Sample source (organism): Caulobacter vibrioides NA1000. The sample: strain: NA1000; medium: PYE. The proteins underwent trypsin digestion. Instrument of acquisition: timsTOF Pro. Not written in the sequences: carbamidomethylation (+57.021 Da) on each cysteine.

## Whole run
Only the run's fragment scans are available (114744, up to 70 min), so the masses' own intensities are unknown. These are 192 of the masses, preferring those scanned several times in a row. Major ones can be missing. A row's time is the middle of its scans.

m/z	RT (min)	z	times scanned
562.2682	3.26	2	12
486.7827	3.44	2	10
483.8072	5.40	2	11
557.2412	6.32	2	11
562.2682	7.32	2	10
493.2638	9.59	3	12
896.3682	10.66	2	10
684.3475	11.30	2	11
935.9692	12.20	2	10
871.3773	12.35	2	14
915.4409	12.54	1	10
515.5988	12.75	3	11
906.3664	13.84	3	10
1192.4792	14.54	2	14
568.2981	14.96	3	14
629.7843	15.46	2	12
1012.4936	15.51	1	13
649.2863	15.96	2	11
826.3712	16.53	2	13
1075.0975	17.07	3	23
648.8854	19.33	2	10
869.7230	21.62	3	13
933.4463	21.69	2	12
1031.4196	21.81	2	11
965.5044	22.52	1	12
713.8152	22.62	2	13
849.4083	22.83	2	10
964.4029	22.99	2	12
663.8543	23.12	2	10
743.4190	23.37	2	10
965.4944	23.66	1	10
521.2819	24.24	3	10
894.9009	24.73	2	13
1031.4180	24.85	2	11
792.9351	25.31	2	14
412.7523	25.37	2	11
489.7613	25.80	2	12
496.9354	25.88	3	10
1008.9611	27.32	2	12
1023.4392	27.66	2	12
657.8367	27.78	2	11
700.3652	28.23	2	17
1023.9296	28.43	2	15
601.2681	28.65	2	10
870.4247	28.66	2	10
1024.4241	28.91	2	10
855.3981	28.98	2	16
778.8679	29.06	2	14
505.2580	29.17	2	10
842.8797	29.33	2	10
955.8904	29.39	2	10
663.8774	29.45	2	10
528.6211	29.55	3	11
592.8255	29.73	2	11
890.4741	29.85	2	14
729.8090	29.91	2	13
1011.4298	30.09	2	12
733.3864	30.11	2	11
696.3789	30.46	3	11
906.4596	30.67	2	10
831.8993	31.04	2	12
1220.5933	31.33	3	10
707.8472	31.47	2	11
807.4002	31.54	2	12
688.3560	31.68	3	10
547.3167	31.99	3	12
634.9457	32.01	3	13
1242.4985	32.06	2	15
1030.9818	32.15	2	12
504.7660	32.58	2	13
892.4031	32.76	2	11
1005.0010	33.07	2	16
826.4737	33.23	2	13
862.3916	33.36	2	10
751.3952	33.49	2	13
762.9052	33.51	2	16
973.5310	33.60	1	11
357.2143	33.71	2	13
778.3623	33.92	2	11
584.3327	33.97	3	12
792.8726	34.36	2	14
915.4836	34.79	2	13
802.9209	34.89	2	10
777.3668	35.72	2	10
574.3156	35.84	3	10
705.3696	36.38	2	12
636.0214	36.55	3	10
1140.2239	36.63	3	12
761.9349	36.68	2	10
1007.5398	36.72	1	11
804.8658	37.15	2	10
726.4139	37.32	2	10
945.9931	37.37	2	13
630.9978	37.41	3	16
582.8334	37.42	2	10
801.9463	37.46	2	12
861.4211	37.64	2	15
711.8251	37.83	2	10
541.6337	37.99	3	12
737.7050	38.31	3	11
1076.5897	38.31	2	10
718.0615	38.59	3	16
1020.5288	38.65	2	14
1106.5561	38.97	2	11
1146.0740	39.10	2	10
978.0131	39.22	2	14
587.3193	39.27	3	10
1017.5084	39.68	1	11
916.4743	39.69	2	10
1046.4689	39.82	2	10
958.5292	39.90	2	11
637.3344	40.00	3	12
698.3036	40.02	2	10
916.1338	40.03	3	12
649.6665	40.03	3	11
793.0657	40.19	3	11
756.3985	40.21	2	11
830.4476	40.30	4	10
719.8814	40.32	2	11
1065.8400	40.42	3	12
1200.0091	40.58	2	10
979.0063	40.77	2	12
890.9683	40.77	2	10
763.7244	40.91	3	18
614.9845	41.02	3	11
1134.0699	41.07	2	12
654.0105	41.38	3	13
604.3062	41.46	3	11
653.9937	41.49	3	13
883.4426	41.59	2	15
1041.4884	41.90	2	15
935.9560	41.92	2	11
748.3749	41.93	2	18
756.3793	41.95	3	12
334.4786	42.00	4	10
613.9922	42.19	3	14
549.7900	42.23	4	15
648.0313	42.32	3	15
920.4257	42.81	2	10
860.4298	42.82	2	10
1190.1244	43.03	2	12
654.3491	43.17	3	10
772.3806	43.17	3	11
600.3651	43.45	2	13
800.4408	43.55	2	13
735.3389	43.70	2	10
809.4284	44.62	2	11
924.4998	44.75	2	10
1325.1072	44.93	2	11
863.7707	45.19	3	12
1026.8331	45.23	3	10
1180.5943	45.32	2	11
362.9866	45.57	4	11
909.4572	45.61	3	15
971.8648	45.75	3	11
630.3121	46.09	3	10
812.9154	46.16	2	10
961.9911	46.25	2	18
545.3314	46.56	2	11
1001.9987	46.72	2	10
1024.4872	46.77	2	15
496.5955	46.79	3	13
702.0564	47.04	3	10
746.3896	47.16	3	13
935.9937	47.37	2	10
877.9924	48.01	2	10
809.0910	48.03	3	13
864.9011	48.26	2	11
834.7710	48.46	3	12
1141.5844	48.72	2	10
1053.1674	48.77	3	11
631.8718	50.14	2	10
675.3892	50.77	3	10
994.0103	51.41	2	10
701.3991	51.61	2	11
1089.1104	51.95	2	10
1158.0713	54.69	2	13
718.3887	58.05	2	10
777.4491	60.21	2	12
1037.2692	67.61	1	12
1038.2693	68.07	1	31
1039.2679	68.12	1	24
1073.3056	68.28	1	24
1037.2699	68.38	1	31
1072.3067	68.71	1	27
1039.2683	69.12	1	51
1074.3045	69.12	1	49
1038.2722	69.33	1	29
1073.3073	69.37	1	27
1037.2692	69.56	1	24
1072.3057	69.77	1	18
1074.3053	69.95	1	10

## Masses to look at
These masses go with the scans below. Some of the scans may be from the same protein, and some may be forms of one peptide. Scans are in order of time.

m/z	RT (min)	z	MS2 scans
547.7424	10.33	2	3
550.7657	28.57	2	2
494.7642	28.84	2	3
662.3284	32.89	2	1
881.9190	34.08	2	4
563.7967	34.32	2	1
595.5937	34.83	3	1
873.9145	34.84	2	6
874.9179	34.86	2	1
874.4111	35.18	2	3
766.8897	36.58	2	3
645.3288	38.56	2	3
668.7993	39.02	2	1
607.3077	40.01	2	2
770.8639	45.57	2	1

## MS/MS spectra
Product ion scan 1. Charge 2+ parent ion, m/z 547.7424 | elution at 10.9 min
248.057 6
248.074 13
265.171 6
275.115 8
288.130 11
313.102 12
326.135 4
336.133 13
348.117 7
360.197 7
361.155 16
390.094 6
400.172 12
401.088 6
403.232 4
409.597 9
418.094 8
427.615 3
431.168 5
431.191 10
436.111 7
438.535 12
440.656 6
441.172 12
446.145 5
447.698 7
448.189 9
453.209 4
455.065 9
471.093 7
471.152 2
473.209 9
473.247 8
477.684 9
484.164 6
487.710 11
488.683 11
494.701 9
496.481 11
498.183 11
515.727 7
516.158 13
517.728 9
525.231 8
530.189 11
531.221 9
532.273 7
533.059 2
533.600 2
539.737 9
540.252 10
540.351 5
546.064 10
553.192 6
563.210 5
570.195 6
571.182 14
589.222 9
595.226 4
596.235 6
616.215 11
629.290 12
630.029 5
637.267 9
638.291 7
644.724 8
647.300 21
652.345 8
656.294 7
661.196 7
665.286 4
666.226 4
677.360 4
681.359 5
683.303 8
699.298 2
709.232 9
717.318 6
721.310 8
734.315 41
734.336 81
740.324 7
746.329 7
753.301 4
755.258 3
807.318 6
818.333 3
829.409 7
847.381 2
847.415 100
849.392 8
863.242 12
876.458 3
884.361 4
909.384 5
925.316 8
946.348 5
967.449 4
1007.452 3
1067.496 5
Call: SCLSDENAAK - high
Peak labels: 248.07 is b2, 361.16 is b3, 403.23 is y4, 448.19 is b4, 532.27 is y5, 563.21 is b5, 629.29 is y6-H2O, 647.30 is y6, 717.32 is y7-NH3, 734.34 is y7, 829.41 is y8-H2O, 847.42 is y8, 1007.45 is y9

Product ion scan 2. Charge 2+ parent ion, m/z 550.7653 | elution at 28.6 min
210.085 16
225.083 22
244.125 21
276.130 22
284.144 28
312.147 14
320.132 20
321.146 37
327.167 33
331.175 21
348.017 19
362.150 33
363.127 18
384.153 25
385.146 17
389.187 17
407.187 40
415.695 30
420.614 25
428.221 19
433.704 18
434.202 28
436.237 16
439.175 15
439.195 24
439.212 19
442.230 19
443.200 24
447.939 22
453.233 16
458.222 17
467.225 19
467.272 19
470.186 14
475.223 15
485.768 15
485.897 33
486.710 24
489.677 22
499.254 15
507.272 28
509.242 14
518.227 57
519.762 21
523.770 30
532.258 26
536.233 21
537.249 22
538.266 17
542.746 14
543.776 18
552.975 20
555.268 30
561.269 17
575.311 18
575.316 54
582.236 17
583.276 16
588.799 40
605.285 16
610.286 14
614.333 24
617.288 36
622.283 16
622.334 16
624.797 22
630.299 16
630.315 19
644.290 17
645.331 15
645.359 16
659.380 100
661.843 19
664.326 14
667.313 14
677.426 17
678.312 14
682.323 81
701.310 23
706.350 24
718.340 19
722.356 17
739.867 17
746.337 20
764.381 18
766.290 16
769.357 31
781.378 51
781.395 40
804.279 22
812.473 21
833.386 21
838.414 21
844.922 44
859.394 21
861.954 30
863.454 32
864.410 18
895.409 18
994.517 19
Call: no confident match

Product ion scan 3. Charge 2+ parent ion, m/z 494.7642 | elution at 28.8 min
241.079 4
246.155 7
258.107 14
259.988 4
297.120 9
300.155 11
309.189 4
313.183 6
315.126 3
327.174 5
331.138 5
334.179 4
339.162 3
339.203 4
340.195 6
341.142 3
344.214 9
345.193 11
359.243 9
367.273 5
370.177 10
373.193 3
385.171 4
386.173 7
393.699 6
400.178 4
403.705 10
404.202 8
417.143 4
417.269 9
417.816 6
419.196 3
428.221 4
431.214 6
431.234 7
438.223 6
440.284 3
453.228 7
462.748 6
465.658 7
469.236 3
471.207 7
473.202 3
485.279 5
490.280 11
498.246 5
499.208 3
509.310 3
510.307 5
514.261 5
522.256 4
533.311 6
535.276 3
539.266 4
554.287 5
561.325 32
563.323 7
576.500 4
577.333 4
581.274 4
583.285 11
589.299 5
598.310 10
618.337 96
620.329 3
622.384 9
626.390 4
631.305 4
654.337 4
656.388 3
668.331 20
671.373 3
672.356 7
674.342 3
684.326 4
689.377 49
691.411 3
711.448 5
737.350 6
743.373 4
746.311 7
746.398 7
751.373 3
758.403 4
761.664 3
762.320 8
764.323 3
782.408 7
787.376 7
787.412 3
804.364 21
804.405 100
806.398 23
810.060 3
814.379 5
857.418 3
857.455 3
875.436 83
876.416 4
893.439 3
Call: LAN(deam)AGAMLAR - high
Peak labels: 246.16 is y2, 258.11 is int(AN(deam)A), 300.16 is b3, 345.19 is y7^2, 359.24 is y3, 373.19 is int(GAML), 428.22 is b5, 438.22 is y9^2, 490.28 is y4, 561.33 is y5, 618.34 is y6, 672.36 is y7-NH3, 689.38 is y7, 743.37 is b8, 787.38 is y8-NH3, 804.41 is y8, 875.44 is y9

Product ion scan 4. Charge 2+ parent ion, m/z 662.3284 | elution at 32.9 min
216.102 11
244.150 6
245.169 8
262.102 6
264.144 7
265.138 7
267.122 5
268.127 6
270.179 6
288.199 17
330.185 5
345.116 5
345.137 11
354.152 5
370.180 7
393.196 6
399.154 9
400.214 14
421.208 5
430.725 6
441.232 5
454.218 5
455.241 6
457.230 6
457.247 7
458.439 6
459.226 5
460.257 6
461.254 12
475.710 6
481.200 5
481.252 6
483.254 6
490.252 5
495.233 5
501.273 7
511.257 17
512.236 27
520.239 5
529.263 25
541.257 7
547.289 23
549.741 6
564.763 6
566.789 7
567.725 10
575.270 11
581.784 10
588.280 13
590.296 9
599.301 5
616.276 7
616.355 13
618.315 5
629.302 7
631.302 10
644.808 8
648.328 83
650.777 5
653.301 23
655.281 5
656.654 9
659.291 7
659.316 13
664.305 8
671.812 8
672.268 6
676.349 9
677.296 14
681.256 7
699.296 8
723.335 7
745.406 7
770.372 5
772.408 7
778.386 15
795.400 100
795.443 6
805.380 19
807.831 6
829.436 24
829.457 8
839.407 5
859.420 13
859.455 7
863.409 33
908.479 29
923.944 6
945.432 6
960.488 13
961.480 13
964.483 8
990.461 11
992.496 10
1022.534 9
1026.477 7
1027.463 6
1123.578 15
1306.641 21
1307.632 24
Call: AQ(deam)TNIFTSGDIR - high
Peak labels: 288.20 is y2, 399.15 is b4-NH3, 460.26 is y4, 511.26 is b5-H2O, 512.24 is b5-NH3, 529.26 is b5, 547.29 is y5, 631.30 is y6-NH3, 648.33 is y6, 659.32 is b6-NH3, 778.39 is y7-NH3, 795.40 is y7, 908.48 is y8, 1022.53 is y9, 1123.58 is y10

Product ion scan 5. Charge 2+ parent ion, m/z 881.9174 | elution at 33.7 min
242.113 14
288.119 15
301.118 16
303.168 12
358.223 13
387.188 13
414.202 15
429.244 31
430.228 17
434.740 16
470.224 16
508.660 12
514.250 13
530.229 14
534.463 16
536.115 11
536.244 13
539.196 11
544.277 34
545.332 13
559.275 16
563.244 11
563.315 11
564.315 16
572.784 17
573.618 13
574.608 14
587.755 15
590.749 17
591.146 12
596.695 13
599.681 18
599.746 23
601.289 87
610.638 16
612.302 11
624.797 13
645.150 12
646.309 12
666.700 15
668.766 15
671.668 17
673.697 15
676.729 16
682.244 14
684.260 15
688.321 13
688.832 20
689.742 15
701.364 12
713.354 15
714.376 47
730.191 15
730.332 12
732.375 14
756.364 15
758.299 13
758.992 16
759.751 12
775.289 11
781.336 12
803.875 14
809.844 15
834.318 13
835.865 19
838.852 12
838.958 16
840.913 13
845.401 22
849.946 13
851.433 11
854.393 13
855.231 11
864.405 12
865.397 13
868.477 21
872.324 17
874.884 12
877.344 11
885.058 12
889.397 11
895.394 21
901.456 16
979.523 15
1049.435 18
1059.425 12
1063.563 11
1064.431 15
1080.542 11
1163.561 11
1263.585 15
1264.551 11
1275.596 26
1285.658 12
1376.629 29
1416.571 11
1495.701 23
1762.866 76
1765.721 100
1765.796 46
Call: SAEVTAEDM(ox)VLGDPNAK - fairly high
Peak labels: 288.12 is b3, 387.19 is b4, 429.24 is y4, 470.22 is b5-H2O, 544.28 is y5, 559.28 is b6, 601.29 is y6, 688.32 is b7, 688.83 is y13^2, 714.38 is y7, 1049.44 is b10, 1275.60 is y12, 1376.63 is y13

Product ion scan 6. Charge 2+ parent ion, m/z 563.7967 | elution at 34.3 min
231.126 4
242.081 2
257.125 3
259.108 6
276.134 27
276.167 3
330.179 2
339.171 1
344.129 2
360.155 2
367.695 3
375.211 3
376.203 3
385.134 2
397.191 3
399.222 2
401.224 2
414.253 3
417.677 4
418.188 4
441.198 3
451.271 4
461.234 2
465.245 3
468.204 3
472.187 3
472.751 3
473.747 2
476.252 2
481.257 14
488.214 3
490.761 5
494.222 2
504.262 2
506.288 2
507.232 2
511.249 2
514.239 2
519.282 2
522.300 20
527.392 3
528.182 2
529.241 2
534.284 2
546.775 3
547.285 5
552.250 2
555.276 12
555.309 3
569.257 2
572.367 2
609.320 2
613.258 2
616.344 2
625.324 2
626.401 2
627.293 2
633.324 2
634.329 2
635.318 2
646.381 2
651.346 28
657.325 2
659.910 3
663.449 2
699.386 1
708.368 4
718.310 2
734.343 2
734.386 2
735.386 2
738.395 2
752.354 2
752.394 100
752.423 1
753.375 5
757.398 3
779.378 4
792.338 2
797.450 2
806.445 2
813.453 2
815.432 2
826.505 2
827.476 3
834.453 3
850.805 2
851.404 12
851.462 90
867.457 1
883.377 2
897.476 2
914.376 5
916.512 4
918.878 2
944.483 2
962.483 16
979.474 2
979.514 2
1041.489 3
Call: FQVTEALYR - high
Peak labels: 259.11 is b2-NH3, 276.13 is b2, 367.70 is y6-H2O^2, 451.27 is y3, 476.25 is b4, 481.26 is y8-H2O^2, 522.30 is y4, 555.28 is p-NH3^2, 634.33 is y5-NH3, 651.35 is y5, 734.39 is y6-H2O, 752.39 is y6, 851.46 is y7, 962.48 is y8-NH3, 979.51 is y8

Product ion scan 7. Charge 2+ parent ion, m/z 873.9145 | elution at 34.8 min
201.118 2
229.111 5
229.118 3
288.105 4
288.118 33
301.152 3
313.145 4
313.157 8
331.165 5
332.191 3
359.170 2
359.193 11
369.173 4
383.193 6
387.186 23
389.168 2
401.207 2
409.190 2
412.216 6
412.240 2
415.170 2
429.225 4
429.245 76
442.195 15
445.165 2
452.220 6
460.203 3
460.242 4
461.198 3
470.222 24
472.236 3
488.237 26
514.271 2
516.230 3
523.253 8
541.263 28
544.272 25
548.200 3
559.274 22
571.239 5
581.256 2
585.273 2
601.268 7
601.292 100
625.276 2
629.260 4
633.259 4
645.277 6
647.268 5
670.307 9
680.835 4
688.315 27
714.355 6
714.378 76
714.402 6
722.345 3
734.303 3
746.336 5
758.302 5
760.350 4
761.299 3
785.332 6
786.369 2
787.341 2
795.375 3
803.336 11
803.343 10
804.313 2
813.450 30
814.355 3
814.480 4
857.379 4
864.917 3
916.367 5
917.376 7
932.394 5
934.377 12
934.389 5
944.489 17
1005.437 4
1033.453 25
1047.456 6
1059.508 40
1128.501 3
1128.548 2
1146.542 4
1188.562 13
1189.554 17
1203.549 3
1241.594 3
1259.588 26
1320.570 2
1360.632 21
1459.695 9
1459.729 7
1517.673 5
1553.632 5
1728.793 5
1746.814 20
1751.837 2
Compared with scan 5, the neutral mass is about 16.01 Da lighter. Shared peaks include scan 5's b3, b4, b6, b7, y4, y5, y6 and y7. Moved by the same mass, divided by the ion's charge: that scan's b10 to 1033.45, y12 to 1259.59, y13 to 1360.63, y13^2 to 680.84.
Call: SAEVTAEDMVLGDPNAK - high
Peak labels: 229.12 is int(EV), 288.12 is b3, 332.19 is y3, 359.19 is a4, 369.17 is b4-H2O, 383.19 is int(LGDP), 387.19 is b4, 412.22 is y4-NH3, 429.25 is y4, 460.24 is a5, 470.22 is b5-H2O, 488.24 is b5, 541.26 is b6-H2O, 544.27 is y5, 559.27 is b6, 601.29 is y6, 670.31 is b7-H2O, 680.84 is y13^2, 688.32 is b7, 714.38 is y7, 785.33 is b8-H2O, 786.37 is y15-NH3^2, 803.34 is b8, 813.45 is y8, 864.92 is p-H2O^2, 916.37 is b9-H2O, 934.38 is b9, 944.49 is y9, 1033.45 is b10, 1059.51 is y10, 1146.54 is b11, 1188.56 is y11, 1203.55 is b12, 1241.59 is y12-H2O, 1259.59 is y12, 1360.63 is y13, 1459.70 is y14, 1746.81 is p

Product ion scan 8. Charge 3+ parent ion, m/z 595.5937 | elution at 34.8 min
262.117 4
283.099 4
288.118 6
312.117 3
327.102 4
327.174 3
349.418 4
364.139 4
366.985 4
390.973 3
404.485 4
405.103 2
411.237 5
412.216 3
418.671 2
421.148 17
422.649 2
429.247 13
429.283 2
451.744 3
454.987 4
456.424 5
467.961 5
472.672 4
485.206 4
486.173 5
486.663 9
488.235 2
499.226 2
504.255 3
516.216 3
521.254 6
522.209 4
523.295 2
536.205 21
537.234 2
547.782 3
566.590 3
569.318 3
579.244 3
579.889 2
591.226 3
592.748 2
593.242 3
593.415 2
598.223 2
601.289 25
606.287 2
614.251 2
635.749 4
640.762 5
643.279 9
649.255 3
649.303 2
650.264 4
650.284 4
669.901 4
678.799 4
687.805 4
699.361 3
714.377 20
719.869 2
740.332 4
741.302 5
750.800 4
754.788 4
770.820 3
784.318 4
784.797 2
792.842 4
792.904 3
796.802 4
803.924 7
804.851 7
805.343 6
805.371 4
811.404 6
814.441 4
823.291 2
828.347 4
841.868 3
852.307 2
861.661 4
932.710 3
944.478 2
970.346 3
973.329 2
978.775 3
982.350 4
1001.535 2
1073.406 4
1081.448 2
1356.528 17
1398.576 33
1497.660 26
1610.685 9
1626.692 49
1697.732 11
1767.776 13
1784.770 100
Compared with scan 7, this peptide measures about 37.94 Da heavier. The peaks in common include that scan's b3, b5, y4, y6, y7 and y9. Shifted by that mass: scan 7's y13 to 1398.58, y14 to 1497.66.
Call: SAEVTAEDMVLGDPNAK and a calcium ion in place of two protons (+37.947 Da), position not fixed by the fragments - fairly high
Peak labels: 288.12 is b3, 411.24 is y4-H2O, 412.22 is y4-NH3, 429.25 is y4, 488.24 is b5, 521.25 is y10-H2O^2, 601.29 is y6, 640.76 is y12-NH3^2, 714.38 is y7, 740.33 is y14-H2O^2, 804.85 is y15-H2O^2, 805.34 is y15-NH3^2, 944.48 is y9, 1356.53 is b13, 1398.58 is y13, 1497.66 is y14, 1626.69 is y15, 1697.73 is y16, 1784.77 is p

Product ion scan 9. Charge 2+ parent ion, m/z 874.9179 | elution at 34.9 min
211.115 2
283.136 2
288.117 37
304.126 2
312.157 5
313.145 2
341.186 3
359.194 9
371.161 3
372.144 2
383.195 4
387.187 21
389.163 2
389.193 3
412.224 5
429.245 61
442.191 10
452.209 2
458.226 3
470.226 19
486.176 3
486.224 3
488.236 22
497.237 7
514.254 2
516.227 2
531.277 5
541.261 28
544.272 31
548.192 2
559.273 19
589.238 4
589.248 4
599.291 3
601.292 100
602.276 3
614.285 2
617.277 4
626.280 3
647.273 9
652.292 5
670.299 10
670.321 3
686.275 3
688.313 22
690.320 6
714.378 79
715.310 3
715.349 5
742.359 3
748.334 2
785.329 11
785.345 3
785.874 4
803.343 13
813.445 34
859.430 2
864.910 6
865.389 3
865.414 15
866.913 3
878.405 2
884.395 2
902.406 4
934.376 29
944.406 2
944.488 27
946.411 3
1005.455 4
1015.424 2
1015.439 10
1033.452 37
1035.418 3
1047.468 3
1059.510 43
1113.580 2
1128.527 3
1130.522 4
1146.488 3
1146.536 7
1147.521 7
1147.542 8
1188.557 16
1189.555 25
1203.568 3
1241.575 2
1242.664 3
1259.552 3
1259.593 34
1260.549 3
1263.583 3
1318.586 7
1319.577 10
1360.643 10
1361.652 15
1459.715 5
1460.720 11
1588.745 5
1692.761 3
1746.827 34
Call: STAVTTEDMVLGDPNAK - high
Peak labels: 341.19 is b4-H2O, 359.19 is b4, 383.20 is int(LGDP), 412.22 is y4-NH3, 429.25 is y4, 544.27 is y5, 601.29 is y6, 690.32 is b7, 714.38 is y7, 813.45 is y8, 944.49 is y9, 1059.51 is y10, 1188.56 is y11

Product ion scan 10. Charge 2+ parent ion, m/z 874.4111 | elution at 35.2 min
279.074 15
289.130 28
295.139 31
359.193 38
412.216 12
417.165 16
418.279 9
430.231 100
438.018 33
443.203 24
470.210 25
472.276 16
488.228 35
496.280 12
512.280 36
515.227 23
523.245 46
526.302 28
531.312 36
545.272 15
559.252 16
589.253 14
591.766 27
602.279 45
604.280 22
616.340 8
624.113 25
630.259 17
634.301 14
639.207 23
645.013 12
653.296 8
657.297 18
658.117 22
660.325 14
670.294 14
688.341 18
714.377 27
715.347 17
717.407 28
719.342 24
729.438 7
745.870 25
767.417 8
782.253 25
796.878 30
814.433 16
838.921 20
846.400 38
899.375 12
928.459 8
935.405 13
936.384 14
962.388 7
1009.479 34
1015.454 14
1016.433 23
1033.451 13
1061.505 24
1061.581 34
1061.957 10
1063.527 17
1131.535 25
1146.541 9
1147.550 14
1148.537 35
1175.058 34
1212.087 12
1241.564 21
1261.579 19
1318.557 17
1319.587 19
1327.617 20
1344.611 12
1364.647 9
Call: unassigned

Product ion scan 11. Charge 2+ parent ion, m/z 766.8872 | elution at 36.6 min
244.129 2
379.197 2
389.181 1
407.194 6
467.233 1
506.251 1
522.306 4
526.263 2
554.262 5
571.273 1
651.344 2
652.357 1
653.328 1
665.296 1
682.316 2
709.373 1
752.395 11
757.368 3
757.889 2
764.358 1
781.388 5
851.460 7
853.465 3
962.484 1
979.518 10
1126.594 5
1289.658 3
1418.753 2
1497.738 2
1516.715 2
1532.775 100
Against scan 6, this peptide measures about 406.18 Da heavier. The peaks in common include that scan's y4, y5, y6, y7 and y8. Shifted by that mass: scan 6's b2 to 682.32 (b5 here).
Call: DKYFQVTEALYR - high
Peak labels: 244.13 is b2, 379.20 is a3, 389.18 is b3-H2O, 407.19 is b3, 506.25 is b8^2, 522.31 is y4, 526.26 is a4, 554.26 is b4, 651.34 is y5, 665.30 is b5-NH3, 682.32 is b5, 709.37 is y11^2, 752.40 is y6, 757.89 is p-H2O^2, 764.36 is b6-NH3, 781.39 is b6, 851.46 is y7, 962.48 is y8-NH3, 979.52 is y8, 1126.59 is y9, 1289.66 is y10, 1532.78 is p

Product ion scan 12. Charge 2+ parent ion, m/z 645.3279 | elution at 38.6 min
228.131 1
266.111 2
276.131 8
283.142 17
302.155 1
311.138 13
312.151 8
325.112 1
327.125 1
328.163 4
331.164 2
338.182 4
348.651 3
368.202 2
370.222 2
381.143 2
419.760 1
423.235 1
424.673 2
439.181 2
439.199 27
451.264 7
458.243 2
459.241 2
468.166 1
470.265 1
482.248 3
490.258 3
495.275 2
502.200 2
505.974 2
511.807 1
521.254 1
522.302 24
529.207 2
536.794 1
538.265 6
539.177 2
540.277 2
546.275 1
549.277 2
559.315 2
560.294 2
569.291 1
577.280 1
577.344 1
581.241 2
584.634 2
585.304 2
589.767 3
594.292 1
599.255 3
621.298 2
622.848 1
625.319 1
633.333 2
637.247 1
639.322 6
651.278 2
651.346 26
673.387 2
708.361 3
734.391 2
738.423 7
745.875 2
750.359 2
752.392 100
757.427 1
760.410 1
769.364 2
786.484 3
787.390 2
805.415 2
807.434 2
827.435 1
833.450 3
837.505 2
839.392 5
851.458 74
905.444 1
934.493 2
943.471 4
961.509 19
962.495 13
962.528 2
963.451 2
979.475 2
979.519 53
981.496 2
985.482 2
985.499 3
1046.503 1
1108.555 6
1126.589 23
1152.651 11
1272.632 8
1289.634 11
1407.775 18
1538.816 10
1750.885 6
Against scan 6, the neutral mass is about 163.06 Da heavier. The peaks in common include that scan's y3, y4, y5, y6, y7 and y8. Shifted by that mass: that scan's b2 to 439.20 (b3 here).
Call: YFQVTEALYR - high
Peak labels: 276.13 is int(FQ), 283.14 is a2, 311.14 is b2, 338.18 is y2, 439.20 is b3, 451.26 is y3, 490.26 is y8^2, 522.30 is y4, 538.27 is b4, 621.30 is b5-H2O, 633.33 is y5-H2O, 651.35 is y5, 752.39 is y6, 833.45 is y7-H2O, 839.39 is b7, 851.46 is y7, 961.51 is y8-H2O, 962.50 is y8-NH3, 979.52 is y8, 1126.59 is y9

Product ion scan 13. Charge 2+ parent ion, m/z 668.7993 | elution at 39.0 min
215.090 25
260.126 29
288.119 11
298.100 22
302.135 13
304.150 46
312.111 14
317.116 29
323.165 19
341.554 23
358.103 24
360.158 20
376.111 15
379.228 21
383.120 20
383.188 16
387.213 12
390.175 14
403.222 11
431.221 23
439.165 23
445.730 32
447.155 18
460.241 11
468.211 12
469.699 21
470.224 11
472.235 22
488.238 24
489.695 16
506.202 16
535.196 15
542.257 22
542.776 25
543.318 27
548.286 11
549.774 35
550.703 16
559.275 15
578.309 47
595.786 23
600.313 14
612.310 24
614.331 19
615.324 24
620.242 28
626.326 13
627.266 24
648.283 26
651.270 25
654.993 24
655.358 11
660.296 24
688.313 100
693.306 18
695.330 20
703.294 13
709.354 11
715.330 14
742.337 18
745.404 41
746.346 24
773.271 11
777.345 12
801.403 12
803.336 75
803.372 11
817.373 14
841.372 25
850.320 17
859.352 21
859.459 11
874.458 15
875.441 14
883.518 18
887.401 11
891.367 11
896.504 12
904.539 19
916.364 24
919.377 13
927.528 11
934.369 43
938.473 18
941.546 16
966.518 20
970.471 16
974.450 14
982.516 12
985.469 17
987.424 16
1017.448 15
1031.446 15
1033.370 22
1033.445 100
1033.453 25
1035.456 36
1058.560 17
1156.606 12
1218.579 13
Compared with scan 7, the neutral mass is about 410.23 Da lighter. Shared peaks include scan 7's b3, b5, b6, b7, b8, b9 and b10. Moved by the same mass: that scan's y7 to 304.15 (y3 here), y8 to 403.22 (y4 here).
Call: SAEVTAEDMVLGD - high
Peak labels: 260.13 is a3, 288.12 is b3, 302.14 is int(TAE), 304.15 is y3, 403.22 is y4, 447.16 is int(AEDM), 460.24 is a5, 470.22 is b5-H2O, 488.24 is b5, 559.28 is b6, 660.30 is p-NH3^2, 688.31 is b7, 803.34 is b8, 916.36 is b9-H2O, 934.37 is b9, 1033.45 is b10

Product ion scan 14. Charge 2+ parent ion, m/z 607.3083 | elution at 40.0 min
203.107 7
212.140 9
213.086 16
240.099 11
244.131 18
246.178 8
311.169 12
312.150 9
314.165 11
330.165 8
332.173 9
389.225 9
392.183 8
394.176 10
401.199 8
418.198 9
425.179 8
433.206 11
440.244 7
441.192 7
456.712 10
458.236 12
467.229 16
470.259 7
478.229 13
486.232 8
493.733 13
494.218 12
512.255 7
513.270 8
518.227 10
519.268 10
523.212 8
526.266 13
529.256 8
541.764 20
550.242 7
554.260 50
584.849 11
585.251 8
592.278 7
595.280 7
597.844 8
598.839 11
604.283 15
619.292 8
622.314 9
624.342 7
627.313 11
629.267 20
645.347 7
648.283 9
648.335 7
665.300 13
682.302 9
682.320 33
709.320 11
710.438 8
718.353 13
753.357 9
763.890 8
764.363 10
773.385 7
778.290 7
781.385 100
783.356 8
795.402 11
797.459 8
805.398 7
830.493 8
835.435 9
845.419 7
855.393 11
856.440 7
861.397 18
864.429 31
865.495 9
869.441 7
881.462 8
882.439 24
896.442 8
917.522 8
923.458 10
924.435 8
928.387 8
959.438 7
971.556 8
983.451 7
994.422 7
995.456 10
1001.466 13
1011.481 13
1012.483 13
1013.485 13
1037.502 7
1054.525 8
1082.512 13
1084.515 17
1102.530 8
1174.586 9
Compared with scan 11, this peptide measures about 319.16 Da lighter. Recurring here: that scan's b2, b4, b5 and b6.
Call: DKYFQVTEAL - high
Peak labels: 244.13 is b2, 314.17 is y3-H2O, 330.17 is int(VTE), 433.21 is b7-NH3^2, 526.27 is a4, 541.76 is b9^2, 554.26 is b4, 665.30 is b5-NH3, 682.32 is b5, 764.36 is b6-NH3, 781.39 is b6, 864.43 is b7-H2O, 882.44 is b7, 1011.48 is b8, 1012.48 is b8 13C, 1013.49 is b8 13C2, 1054.53 is a9, 1082.51 is b9

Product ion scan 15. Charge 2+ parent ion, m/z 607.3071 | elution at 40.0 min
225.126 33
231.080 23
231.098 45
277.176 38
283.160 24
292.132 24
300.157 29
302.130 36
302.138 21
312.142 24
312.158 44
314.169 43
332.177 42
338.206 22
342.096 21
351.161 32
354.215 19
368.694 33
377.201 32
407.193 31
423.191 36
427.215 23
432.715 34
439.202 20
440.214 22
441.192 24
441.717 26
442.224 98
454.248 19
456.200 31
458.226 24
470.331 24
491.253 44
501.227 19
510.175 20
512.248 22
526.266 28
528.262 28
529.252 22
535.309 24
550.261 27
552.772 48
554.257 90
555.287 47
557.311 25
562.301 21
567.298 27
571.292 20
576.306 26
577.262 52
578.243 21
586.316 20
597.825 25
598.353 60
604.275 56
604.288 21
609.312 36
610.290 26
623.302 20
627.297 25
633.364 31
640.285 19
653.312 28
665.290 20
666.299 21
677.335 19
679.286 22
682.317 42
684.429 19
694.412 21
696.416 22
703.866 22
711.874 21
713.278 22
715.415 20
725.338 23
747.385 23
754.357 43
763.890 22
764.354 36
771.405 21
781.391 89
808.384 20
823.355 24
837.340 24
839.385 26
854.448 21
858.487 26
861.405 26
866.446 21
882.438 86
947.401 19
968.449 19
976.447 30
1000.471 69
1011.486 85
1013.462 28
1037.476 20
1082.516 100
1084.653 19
The same precursor as scan 14 and at about the same time. Shared peaks include scan 14's b4, b5, b6, b7, b8 and b9.
Call: DKYFQVTEAL - high
Peak labels: 314.17 is y3-H2O, 332.18 is y3, 407.19 is b3, 432.72 is b7-H2O^2, 441.72 is b7^2, 458.23 is int(QVTE), 526.27 is a4, 554.26 is b4, 665.29 is b5-NH3, 682.32 is b5, 764.35 is b6-NH3, 781.39 is b6, 882.44 is b7, 1011.49 is b8, 1082.52 is b9

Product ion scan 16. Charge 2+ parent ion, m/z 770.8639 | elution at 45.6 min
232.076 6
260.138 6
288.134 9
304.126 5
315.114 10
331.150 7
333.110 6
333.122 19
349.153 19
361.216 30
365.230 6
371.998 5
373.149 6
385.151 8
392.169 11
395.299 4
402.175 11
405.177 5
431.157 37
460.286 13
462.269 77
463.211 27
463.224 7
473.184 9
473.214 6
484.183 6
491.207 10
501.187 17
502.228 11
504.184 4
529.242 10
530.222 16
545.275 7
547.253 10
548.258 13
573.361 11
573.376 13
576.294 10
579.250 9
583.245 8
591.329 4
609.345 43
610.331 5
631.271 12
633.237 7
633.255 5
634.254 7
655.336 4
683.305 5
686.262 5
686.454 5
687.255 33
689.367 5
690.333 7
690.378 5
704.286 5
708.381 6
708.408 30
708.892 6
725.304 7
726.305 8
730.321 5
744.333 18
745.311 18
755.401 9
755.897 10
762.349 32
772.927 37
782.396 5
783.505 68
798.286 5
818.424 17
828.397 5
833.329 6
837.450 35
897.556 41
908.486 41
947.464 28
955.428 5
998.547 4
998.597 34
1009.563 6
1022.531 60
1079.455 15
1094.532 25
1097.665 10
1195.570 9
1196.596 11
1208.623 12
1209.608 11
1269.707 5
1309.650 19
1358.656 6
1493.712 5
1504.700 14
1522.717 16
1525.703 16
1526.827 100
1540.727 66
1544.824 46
Call: CATWNAEVFPAFK - high
Peak labels: 232.08 is b2, 315.11 is b3-H2O, 333.12 is b3, 402.18 is int(TWN), 462.27 is y4, 473.21 is int(ATWN), 501.19 is b4-H2O, 609.35 is y5, 633.24 is b5, 655.34 is y11^2, 686.26 is b6-H2O, 687.26 is b6-NH3, 704.29 is b6, 708.41 is y6, 762.35 is p-NH3^2, 833.33 is b7, 837.45 is y7, 908.49 is y8, 1022.53 is y9, 1079.46 is b9, 1208.62 is y10, 1309.65 is y11, 1540.73 is p

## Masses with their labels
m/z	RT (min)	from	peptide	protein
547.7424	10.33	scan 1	SCLSDENAAK	Thiol:disulfide interchange protein dsbA (A0A0H3C562)
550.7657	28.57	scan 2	no label	-
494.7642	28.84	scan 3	LAN(deam)AGAMLAR	Thiol:disulfide interchange protein dsbA (A0A0H3C562)
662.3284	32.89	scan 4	AQ(deam)TNIFTSGDIR	Thiol:disulfide interchange protein dsbA (A0A0H3C562)
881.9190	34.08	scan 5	SAEVTAEDM(ox)VLGDPNAK	Thiol:disulfide interchange protein dsbA (A0A0H3C562)
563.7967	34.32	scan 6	FQVTEALYR	Thiol:disulfide interchange protein dsbA (A0A0H3C562)
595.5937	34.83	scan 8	SAEVTAEDMVLGDPNAK + a calcium ion in place of two protons (+37.947 Da) (site open)	Thiol:disulfide interchange protein dsbA (A0A0H3C562)
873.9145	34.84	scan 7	SAEVTAEDMVLGDPNAK	Thiol:disulfide interchange protein dsbA (A0A0H3C562)
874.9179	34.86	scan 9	STAVTTEDMVLGDPNAK	a variant or close relative of Thiol:disulfide interchange protein dsbA (A0A0H3C562)
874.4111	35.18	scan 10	no label	-
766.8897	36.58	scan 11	DKYFQVTEALYR	Thiol:disulfide interchange protein dsbA (A0A0H3C562)
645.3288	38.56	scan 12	YFQVTEALYR	Thiol:disulfide interchange protein dsbA (A0A0H3C562)
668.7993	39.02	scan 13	SAEVTAEDMVLGD	Thiol:disulfide interchange protein dsbA (A0A0H3C562)
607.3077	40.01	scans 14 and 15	DKYFQVTEAL	Thiol:disulfide interchange protein dsbA (A0A0H3C562)
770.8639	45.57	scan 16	CATWNAEVFPAFK	Thiol:disulfide interchange protein dsbA (A0A0H3C562)

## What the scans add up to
- Scans 1, 3, 4, 5, 6, 7, 8, 9, 11, 12, 13, 14, 15 and 16: 11 peptides of Thiol:disulfide interchange protein dsbA (CCNA_00379, A0A0H3C562) or of its close relatives.